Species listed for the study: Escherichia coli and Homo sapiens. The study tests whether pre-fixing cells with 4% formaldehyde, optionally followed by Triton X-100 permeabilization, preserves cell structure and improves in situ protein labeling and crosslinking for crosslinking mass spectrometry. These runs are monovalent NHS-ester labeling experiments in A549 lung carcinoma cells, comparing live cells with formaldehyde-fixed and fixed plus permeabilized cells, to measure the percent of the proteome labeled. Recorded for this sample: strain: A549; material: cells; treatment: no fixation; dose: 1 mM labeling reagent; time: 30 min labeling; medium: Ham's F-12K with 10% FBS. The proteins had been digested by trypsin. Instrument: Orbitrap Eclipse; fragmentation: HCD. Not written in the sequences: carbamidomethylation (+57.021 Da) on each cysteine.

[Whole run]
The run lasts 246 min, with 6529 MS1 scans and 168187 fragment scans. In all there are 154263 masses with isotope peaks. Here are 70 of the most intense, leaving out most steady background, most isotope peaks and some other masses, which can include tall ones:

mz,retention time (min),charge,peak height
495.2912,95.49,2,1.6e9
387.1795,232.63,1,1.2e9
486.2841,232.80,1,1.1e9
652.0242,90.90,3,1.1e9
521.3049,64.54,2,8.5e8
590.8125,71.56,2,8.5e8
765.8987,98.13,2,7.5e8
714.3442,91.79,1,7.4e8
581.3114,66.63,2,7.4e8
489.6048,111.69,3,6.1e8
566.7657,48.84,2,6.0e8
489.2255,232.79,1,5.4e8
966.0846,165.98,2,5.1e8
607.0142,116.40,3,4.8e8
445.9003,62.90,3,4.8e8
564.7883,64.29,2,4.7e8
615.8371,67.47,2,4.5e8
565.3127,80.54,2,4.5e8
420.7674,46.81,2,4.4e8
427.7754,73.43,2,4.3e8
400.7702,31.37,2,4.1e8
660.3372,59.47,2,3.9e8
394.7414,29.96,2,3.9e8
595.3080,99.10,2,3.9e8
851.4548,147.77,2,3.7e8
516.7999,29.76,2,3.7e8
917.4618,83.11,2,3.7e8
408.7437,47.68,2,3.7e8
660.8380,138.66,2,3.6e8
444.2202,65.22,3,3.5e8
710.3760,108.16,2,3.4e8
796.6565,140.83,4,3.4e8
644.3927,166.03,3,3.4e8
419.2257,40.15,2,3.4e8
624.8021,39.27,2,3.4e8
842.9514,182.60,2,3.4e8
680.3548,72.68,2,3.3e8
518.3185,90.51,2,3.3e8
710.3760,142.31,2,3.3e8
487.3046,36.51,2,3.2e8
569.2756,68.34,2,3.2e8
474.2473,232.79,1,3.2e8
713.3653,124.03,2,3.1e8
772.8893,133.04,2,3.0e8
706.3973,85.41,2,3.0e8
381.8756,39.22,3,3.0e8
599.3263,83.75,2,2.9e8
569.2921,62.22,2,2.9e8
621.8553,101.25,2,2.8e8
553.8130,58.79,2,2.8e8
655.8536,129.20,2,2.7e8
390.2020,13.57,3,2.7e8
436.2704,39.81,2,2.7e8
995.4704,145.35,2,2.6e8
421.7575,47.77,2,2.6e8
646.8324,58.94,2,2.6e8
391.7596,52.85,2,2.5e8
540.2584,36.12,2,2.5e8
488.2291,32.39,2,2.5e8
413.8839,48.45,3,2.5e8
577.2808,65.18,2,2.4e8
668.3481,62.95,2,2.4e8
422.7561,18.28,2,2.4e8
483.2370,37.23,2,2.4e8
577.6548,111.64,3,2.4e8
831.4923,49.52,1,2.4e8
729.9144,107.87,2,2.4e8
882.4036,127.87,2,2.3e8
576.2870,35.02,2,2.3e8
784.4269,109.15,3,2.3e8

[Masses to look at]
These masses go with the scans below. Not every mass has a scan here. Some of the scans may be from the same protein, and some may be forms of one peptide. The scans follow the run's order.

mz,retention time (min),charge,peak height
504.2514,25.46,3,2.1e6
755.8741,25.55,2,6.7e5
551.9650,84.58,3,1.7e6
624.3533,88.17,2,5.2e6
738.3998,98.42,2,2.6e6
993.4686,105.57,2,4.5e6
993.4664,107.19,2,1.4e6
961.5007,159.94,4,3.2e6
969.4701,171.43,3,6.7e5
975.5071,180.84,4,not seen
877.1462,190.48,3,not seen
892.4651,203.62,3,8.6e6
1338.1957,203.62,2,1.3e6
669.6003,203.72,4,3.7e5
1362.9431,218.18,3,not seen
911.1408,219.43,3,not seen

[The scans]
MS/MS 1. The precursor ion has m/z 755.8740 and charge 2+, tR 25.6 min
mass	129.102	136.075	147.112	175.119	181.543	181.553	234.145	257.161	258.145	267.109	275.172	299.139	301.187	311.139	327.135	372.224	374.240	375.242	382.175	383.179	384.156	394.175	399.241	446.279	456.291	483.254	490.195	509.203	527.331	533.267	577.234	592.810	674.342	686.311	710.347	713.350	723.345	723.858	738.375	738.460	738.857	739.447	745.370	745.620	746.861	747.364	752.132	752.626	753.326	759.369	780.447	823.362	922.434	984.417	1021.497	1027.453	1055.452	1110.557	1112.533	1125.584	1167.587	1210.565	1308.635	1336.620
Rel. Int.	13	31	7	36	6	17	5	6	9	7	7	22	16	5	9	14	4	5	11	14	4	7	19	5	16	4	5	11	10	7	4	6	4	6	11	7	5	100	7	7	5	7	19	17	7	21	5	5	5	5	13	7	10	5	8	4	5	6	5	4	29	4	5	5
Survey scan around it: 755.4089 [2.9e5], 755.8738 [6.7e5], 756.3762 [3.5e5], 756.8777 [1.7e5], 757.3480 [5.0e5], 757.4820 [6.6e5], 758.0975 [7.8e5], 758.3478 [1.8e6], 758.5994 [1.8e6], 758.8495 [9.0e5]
Assignment: YYGGGSEGGRAPK(prop)R, 90%
Interpreted peaks: 175.119 y1, 136.075 imm(Y), 1167.587 y12-17, 299.139 a2, 747.364 precursor-17^2+, 399.241 y7^2+, 456.291 y3, 780.447 y7-17, 527.331 y4, 327.135 b2, 746.861 precursor-18^2+, 1110.557 y11-17, 592.810 y12^2+, 1055.452 b11, 1336.620 b13, 984.417 b10, 1308.635 a13, 1027.453 a11, 674.342 y13^2+, 384.156 b3

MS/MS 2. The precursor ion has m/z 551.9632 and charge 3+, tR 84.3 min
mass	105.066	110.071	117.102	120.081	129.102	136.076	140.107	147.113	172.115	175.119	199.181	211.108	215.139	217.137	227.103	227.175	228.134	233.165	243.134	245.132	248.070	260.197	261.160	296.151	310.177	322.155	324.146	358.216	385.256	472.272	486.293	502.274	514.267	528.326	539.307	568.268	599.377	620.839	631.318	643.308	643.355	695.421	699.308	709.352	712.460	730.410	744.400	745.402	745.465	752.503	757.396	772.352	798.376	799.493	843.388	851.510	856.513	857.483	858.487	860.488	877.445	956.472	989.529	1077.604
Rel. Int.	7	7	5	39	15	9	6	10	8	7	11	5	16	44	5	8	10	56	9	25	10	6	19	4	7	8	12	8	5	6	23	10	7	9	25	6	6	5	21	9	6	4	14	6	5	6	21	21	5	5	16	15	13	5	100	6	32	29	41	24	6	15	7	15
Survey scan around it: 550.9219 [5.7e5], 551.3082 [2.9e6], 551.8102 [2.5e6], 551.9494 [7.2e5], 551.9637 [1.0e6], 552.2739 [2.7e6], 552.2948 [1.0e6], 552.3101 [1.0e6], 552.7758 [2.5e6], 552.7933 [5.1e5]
Assignment: VQWYPEGVK(prop)QHVK, 40%
Interpreted peaks: 539.307 y9^2+, 129.102 y1-18, 1077.604 y9, 228.134 b2, 147.113 y1, 136.076 imm(Y), 110.071 imm(H), 851.510 y7, 620.839 y10^2+, 211.108 b2-17, 695.421 y5

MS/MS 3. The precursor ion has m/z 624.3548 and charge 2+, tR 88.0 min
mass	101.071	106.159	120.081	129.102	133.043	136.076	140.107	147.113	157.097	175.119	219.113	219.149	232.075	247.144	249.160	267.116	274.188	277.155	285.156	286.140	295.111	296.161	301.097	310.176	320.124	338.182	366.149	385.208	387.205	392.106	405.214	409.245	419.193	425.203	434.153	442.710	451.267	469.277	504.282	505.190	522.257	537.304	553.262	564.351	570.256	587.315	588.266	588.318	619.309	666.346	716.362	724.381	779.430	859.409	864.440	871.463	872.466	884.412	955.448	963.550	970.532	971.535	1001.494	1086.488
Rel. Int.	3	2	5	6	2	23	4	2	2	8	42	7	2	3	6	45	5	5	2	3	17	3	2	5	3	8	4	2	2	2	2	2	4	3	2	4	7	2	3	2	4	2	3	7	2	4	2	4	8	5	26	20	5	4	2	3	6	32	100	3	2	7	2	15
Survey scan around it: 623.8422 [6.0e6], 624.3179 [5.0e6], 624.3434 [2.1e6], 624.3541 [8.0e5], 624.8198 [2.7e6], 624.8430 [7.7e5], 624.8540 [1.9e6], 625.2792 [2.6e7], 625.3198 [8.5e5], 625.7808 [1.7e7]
Assignment: GVQK(prop)ILQDYK, 40%
Interpreted peaks: 136.076 imm(Y), 564.351 b5-18, 451.267 b4-18, 129.102 a2, 666.346 y5, 779.430 y6, 310.176 y2, 963.550 y7, 425.203 y3, 101.071 imm(Q), 553.262 y4, 469.277 b4, 147.113 y1, 157.097 b2, 537.304 y8-18^2+, 285.156 b3

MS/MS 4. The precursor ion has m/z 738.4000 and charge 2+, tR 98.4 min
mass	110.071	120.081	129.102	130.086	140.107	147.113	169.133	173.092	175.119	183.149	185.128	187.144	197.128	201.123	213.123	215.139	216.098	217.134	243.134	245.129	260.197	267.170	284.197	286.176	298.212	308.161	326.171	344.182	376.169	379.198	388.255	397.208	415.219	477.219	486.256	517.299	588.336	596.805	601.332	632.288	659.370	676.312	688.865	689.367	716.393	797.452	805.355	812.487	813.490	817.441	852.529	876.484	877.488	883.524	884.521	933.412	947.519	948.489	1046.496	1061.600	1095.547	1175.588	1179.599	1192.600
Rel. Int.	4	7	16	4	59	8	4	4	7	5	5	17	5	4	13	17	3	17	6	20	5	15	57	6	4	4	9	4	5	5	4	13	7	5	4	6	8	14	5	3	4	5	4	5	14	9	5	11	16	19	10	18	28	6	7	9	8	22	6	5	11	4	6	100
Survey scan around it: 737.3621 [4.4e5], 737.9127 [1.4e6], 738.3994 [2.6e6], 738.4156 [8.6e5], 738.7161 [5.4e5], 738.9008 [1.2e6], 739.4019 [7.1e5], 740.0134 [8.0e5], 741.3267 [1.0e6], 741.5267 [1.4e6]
Assignment: VK(prop)PFMTGAAEQIK, 90%
Interpreted peaks: 1192.600 y11, 284.197 b2, 948.489 y9, 245.129 PF internal, 217.134 PF-28 internal, 129.102 y1-18, 267.170 b2-17, 716.393 y7, 596.805 y11^2+, 1095.547 y10, 147.113 y1, 588.336 y5, 120.081 imm(F), 517.299 y4, 376.169 PFM internal, 689.367 y12^2+ M+1, 260.197 y2, 477.219 PFMT internal, 388.255 y3, 688.865 y12^2+, 130.086 y1-17

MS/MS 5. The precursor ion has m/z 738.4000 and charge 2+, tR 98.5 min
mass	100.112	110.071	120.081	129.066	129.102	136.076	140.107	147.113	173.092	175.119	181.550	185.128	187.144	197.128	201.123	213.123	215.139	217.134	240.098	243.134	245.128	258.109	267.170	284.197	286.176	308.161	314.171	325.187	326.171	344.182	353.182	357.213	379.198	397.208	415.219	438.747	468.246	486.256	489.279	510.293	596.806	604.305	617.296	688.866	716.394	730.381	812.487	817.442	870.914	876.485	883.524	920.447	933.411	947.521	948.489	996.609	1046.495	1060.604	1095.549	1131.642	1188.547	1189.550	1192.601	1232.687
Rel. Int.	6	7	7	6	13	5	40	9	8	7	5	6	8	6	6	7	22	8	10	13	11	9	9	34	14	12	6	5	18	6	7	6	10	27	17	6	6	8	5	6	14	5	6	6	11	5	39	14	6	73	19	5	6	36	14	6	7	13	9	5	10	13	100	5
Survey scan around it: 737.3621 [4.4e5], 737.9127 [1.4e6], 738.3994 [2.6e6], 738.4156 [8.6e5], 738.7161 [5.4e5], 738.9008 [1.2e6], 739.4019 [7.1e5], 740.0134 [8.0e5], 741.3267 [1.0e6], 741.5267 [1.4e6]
Same precursor as scan 4 and at about the same time. Recurring here: scan 4's b2, y1, y7, y9, y10, y11, y11^2+ and y12^2+.
Assignment: VK(prop)PFMTGAAEQIK, 90%
Interpreted peaks: 1192.601 y11, 284.197 b2, 948.489 y9, 596.806 y11^2+, 129.102 y1-18, 716.394 y7, 1095.549 y10, 267.170 b2-17, 147.113 y1, 120.081 imm(F), 688.866 y12^2+

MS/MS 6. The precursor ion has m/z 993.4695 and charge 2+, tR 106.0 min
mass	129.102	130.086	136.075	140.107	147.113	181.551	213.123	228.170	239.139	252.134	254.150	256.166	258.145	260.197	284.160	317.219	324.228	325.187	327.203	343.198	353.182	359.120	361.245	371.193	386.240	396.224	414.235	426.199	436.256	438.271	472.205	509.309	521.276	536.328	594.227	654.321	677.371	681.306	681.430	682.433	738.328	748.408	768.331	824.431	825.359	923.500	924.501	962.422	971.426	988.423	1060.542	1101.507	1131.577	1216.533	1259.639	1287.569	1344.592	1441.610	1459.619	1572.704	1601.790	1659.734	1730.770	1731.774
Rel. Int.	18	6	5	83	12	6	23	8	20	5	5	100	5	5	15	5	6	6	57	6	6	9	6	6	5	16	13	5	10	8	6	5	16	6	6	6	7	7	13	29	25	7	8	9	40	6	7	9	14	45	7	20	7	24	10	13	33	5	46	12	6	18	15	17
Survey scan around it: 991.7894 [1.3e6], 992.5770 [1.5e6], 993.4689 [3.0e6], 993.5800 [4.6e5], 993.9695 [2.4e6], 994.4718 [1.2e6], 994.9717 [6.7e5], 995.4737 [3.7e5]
Assignment: AK(prop)ASLN(deam)GADIYSGCCTLK, 90%
Interpreted peaks: 256.166 b2, 327.203 b3, 1459.619 y13, 988.423 y8, 825.359 y7, 1344.592 y12, 738.328 y6, 1216.533 y10, 239.139 b2-17, 1101.507 y9, 129.102 y1-18, 1659.734 y15, 1731.774 y16 M+1, 521.276 y4, 396.224 b4-18, 1730.770 y16, 414.235 b4, 1287.569 y11, 147.113 y1, 1572.704 y14, 359.120 N(deam)GAD internal, 228.170 a2, 681.306 y5, 130.086 y1-17, 325.187 K(prop)AS-18 internal, 361.245 y3, 343.198 K(prop)AS internal, 1441.610 y13-18, 136.075 imm(Y), 509.309 b5-18, 386.240 a4, 260.197 y2

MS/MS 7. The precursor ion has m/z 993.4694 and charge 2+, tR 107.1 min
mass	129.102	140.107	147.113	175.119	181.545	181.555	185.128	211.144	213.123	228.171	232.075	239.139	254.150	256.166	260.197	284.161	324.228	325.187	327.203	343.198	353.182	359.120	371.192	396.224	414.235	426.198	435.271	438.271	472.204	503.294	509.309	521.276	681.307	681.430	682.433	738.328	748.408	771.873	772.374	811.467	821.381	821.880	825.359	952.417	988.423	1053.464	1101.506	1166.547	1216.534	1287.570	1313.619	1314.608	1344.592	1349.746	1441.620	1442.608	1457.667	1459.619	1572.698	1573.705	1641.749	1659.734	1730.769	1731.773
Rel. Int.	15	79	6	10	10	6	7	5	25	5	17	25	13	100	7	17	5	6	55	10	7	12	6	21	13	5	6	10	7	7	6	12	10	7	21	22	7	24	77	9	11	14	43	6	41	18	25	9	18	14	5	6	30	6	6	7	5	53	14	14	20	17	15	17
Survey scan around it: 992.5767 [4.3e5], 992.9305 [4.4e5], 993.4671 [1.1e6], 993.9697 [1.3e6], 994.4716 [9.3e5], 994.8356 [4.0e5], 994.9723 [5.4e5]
Same precursor as scan 6. Recurring here: scan 6's y9, y10, y11, y12, y13, y14, y15 and y16.
Assignment: AK(prop)ASLN(deam)GADIYSGCCTLK, 90%
Interpreted peaks: 256.166 b2, 327.203 b3, 1459.619 y13, 825.359 y7, 988.423 y8, 1344.592 y12, 1101.506 y9, 239.139 b2-17, 738.328 y6, 396.224 b4-18, 1216.534 y10, 1731.773 y16 M+1, 1659.734 y15, 129.102 y1-18, 1730.769 y16, 1573.705 y14 M+1, 1287.570 y11, 1572.698 y14, 414.235 b4, 521.276 y4, 359.120 N(deam)GAD internal, 681.307 y5, 343.198 K(prop)AS internal, 260.197 y2, 147.113 y1, 509.309 b5-18, 325.187 K(prop)AS-18 internal, 1441.620 y13-18, 228.171 a2

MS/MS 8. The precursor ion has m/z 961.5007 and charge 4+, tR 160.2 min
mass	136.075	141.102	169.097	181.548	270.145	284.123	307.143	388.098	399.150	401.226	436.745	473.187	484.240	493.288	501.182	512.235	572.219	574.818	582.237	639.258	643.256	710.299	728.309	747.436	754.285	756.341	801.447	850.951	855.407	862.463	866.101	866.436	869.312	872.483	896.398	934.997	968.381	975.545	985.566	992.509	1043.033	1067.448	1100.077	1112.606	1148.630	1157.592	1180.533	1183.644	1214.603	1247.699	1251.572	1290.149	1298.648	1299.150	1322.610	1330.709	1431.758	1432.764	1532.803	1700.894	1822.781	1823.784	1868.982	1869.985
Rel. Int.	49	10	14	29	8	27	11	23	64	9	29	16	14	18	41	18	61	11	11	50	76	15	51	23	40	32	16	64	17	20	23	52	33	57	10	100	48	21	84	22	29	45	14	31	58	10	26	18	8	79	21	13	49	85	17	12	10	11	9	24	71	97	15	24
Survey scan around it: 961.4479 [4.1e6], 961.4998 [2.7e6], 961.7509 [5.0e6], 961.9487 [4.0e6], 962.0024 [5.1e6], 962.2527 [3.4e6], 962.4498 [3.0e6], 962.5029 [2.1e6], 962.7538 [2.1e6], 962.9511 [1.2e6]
Assignment: KGSITSVQAIYVPADDLTDPAPATTFAHLDATTVLSR, 99%
Interpreted peaks: 934.997 y18^2+, 1299.150 y25^2+ M+1, 985.566 b10, 1247.699 b12, 850.951 y16^2+, 399.150 PADD internal, 1148.630 b11, 872.483 b9, 866.436 y25^3+ M+1, 136.075 imm(Y), 1298.648 y25^2+, 1112.606 y10, 1043.033 y20^2+, 436.745 b9^2+, 284.123 PAD internal, 1869.985 y18 M+1, 1700.894 y16, 866.101 y25^3+, 747.436 y7, 992.509 y19^2+, 975.545 y9, 862.463 y8, 1183.644 y11, 493.288 b10^2+, 512.235 PADDL internal, 801.447 b8, 1868.982 y18, 169.097 b2-17, 1330.709 y12, 1432.764 y13 M+1, 574.818 b11^2+, 1431.758 y13, 401.226 b8^2+, 1532.803 y14, 270.145 PAT internal, 1214.603 y23^2+

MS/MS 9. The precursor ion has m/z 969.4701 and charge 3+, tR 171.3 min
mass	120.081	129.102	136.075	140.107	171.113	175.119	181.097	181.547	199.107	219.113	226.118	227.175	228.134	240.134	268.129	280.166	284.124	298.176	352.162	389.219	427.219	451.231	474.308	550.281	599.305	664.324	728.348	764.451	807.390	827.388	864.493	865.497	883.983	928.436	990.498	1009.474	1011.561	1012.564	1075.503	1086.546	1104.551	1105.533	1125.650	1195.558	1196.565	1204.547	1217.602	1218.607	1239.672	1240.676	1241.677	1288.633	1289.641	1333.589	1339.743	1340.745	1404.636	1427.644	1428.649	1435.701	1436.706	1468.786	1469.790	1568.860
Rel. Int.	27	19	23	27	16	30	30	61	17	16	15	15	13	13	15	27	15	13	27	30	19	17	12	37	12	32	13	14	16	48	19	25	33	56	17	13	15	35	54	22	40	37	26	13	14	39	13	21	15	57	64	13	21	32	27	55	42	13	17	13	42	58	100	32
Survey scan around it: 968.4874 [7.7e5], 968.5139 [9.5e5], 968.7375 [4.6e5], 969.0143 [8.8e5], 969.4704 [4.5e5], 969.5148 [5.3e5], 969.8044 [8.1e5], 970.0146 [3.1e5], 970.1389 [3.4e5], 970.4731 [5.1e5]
Assignment: EKYSIGEPTVPSTLAEEFTYNPFMR, 99%
Interpreted peaks: 928.436 y7, 1075.503 y8, 827.388 y6, 1404.636 y11, 1104.551 b10, 1204.547 y9, 550.281 y4, 1333.589 y10, 664.324 y5, 175.119 y1, 280.166 PTV-18 internal, 120.081 imm(F), 136.075 imm(Y), 1086.546 b10-18, 427.219 EPTV internal, 807.390 b7, 284.124 GEP internal, 240.134 b2-18, 298.176 PTV internal, 1288.633 b12, 599.305 PSTLAE internal

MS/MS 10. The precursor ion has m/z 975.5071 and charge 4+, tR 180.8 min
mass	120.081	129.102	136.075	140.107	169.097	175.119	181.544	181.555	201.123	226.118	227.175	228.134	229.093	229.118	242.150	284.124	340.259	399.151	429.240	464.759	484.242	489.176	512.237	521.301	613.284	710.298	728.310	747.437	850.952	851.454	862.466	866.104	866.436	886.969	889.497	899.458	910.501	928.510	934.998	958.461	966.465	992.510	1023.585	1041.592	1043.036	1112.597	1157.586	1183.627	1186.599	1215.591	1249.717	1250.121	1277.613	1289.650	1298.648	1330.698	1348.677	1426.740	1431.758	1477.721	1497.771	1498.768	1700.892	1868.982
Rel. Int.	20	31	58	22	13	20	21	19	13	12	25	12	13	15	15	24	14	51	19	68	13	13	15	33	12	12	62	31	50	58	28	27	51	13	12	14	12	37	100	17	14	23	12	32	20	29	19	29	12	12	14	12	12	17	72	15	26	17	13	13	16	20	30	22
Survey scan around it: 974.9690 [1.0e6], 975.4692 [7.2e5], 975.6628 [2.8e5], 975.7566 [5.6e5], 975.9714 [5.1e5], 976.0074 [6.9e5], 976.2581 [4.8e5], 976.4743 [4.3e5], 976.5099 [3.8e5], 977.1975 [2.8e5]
Relative to scan 8, the neutral mass is about 56.03 Da heavier. Recurring here: scan 8's y16, y16^2+, y18, y18^2+, y19^2+, y20^2+, y25^2+ and y25^3+. Shifted by that mass, divided by the ion's charge: that scan's b8^2+ to 429.240, b9 to 928.510, b9^2+ to 464.759, b10 to 1041.592, b10^2+ to 521.301.
Assignment: K(prop)GSITSVQAIYVPADDLTDPAPATTFAHLDATTVLSR, 85%
Interpreted peaks: 934.998 y18^2+, 1298.648 y25^2+, 464.759 b9^2+, 136.075 imm(Y), 851.454 y16^2+ M+1, 399.151 PADD internal, 866.436 y25^3+ M+1, 850.952 y16^2+, 928.510 b9, 521.301 b10^2+, 1041.592 b10, 747.437 y7, 1700.892 y16, 1112.597 y10, 862.466 y8, 866.104 y25^3+, 284.124 PAD internal, 992.510 y19^2+, 1868.982 y18, 175.119 y1, 120.081 imm(F), 1043.036 y20^2+, 429.240 b8^2+, 1289.650 y25-18^2+, 229.118 DL internal, 242.150 b2, 512.237 PADDL internal, 899.458 b17-17^2+, 169.097 PA internal, 201.123 SI internal, 1431.758 y13, 1023.585 b10-18, 613.284 PADDLT internal, 1250.121 y24^2+, 910.501 b9-18, 228.134 VQ internal

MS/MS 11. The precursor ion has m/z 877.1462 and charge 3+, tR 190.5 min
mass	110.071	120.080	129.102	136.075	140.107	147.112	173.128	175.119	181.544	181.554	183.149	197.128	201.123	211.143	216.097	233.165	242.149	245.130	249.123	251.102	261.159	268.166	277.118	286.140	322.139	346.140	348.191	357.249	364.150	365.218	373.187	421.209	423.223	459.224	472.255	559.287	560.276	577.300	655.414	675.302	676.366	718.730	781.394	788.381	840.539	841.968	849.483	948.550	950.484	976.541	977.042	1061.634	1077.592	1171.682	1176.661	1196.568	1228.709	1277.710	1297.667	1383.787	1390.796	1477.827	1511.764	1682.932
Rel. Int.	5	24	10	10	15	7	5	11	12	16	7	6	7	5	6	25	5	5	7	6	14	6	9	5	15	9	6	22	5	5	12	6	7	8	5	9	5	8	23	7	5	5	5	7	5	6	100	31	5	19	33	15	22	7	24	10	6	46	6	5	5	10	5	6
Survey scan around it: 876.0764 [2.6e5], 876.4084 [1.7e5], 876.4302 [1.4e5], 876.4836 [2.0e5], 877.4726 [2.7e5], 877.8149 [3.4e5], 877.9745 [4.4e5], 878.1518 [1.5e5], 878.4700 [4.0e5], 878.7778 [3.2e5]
Assignment: FLSQPFQVAEVFTGHMGK(prop)LVPLK, 30%
Interpreted peaks: 233.165 a2, 120.080 imm(F), 357.249 y3, 1077.592 y19^2+, 261.159 b2, 373.187 QPF internal, 129.102 y1-18, 459.224 b4-17, 147.112 y1, 348.191 b3, 841.968 y15^2+, 1682.932 y15, 1383.787 y12, 472.255 PFQV internal, 110.071 imm(H)

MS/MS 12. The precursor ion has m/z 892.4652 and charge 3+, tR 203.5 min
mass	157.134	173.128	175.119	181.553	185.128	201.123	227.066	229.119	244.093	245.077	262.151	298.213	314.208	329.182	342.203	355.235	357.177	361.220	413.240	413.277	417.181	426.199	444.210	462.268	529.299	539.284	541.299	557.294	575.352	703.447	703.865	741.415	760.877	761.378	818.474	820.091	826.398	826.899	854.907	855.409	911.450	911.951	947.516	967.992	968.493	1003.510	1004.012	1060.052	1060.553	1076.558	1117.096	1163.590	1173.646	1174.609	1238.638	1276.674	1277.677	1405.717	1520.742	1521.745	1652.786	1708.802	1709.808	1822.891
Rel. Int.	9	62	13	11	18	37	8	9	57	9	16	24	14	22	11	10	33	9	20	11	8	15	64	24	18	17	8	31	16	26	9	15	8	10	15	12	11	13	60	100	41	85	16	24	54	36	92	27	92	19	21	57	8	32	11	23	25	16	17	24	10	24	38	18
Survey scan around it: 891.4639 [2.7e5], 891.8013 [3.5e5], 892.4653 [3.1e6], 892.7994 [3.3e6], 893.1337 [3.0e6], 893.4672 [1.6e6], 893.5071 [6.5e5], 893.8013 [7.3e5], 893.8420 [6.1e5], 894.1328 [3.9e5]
Assignment: SLQDIIAILGMDELSEEDKLTVSR, 99%
Interpreted peaks: 855.409 y15^2+ M+1, 911.951 y16^2+ M+1, 444.210 b4, 173.128 a2, 854.907 y15^2+, 244.093 QD internal, 1163.590 y10, 968.493 y17^2+ M+1, 911.450 y16^2+, 1709.808 y15 M+1, 201.123 b2, 1003.510 y18^2+, 357.177 LQD internal, 557.294 b5, 1060.052 y19^2+, 703.447 y6, 1277.677 y11 M+1, 462.268 y4, 1521.745 y13 M+1, 1708.802 y15, 298.213 IIA internal, 967.992 y17^2+, 1276.674 y11, 329.182 b3, 413.240 DIIA internal, 1076.558 y9, 529.299 a5, 185.128 IA internal, 539.284 b5-18, 1520.742 y13, 262.151 y2, 947.516 y8, 1405.717 y12, 575.352 y5, 818.474 y7, 426.199 b4-18, 741.415 b7, 314.208 LTV internal, 175.119 y1, 826.899 y14^2+ M+1, 342.203 DII internal, 826.398 y14^2+, 355.235 AILG internal, 761.378 y13^2+ M+1, 245.077 DE internal, 361.220 y3, 229.119 DI internal, 157.134 IA-28 internal, 417.181 LGMD internal, 227.066 DE-18 internal, 760.877 y13^2+

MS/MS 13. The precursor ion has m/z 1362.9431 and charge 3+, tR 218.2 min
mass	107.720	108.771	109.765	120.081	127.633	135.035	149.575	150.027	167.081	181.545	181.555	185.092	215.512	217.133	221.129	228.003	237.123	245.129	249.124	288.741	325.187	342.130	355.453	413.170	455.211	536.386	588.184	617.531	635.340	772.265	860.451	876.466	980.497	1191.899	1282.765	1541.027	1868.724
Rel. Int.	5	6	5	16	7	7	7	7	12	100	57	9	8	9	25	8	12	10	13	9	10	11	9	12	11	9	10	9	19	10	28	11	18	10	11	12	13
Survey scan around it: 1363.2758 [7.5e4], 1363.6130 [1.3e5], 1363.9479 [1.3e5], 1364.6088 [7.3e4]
Assignment: NLPFPTYFPDGDEEELPEDLYDENVCQPGAPSITFA, 60%
Interpreted peaks: 860.451 y9, 635.340 y6, 980.497 b8, 120.081 imm(F), 237.123 y2, 325.187 b3

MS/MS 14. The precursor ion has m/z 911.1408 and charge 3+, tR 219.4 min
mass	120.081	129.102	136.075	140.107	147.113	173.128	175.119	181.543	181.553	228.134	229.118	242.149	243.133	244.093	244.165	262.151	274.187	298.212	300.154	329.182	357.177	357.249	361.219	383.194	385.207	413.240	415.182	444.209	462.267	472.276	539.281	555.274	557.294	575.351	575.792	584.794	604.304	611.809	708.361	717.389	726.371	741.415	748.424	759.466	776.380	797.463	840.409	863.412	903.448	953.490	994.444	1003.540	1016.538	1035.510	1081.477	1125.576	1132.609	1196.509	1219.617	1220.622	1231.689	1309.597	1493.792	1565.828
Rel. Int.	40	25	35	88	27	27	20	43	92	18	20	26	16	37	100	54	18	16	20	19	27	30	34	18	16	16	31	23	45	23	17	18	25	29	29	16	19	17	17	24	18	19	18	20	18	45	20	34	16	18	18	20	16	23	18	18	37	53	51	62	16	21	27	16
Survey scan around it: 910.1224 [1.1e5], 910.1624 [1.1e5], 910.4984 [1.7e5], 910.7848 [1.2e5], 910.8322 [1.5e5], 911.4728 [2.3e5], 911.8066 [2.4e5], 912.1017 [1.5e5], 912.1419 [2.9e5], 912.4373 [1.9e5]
Against scan 12, this peptide measures about 56.03 Da heavier. Shared peaks include scan 12's b4, b5, b7, y1, y2, y3, y4 and y5. Moved by the same mass: scan 12's y6 to 759.466, y8 to 1003.540, y10 to 1219.617.
Assignment: SLQDIIAILGMDELSEEDK(prop)LTVSR, 90%
Interpreted peaks: 1220.622 y10 M+1, 262.151 y2, 1219.617 y10, 462.267 y4, 361.219 y3, 575.351 y5, 357.177 LQD internal, 173.128 a2, 557.294 b5, 444.209 b4, 175.119 y1, 1003.540 y8, 759.466 y6, 329.182 b3, 741.415 b7, 539.281 b5-18, 413.240 DK(prop)L internal, 298.212 IIA internal

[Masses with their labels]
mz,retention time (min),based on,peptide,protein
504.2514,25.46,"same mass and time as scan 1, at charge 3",YYGGGSEGGRAPK(prop)R,HNRNPL
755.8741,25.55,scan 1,YYGGGSEGGRAPK(prop)R,HNRNPL
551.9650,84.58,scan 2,VQWYPEGVK(prop)QHVK (only a guess),"UBE2O, if the peptide is right"
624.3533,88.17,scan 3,GVQK(prop)ILQDYK (only a guess),"ATP5F1B, if the peptide is right"
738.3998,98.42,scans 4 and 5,VK(prop)PFMTGAAEQIK,TPT1 (or a close relative)
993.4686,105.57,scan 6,AK(prop)ASLN(deam)GADIYSGCCTLK,HNRNPL
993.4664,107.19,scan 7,AK(prop)ASLN(deam)GADIYSGCCTLK,HNRNPL
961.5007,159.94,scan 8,KGSITSVQAIYVPADDLTDPAPATTFAHLDATTVLSR,ATP5F1B
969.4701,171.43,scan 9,EKYSIGEPTVPSTLAEEFTYNPFMR,HAGH
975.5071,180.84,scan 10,K(prop)GSITSVQAIYVPADDLTDPAPATTFAHLDATTVLSR,ATP5F1B
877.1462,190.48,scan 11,FLSQPFQVAEVFTGHMGK(prop)LVPLK (only a guess),"ATP5F1B, if the peptide is right"
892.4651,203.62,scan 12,SLQDIIAILGMDELSEEDKLTVSR,ATP5F1B
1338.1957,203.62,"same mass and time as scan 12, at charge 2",SLQDIIAILGMDELSEEDKLTVSR,ATP5F1B
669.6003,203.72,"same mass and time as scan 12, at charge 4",SLQDIIAILGMDELSEEDKLTVSR,ATP5F1B
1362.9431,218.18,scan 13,NLPFPTYFPDGDEEELPEDLYDENVCQPGAPSITFA (uncertain),"MRPL3, if the peptide is right"
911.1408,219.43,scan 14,SLQDIIAILGMDELSEEDK(prop)LTVSR,ATP5F1B

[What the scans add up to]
- Scans 1, 6 and 7: 2 peptides of Heterogeneous nuclear ribonucleoprotein L (HNRNPL, P14866). These scans cover residues 47-60 and 247-264 of its 589 residues.
- Scans 8, 10, 12 and 14: 2 peptides of ATP synthase F(1) complex subunit beta, mitochondrial (ATP5F1B, P06576). These scans cover residues 351-387 and 433-456 of its 529 residues. Scans 3 and 11 may belong here too.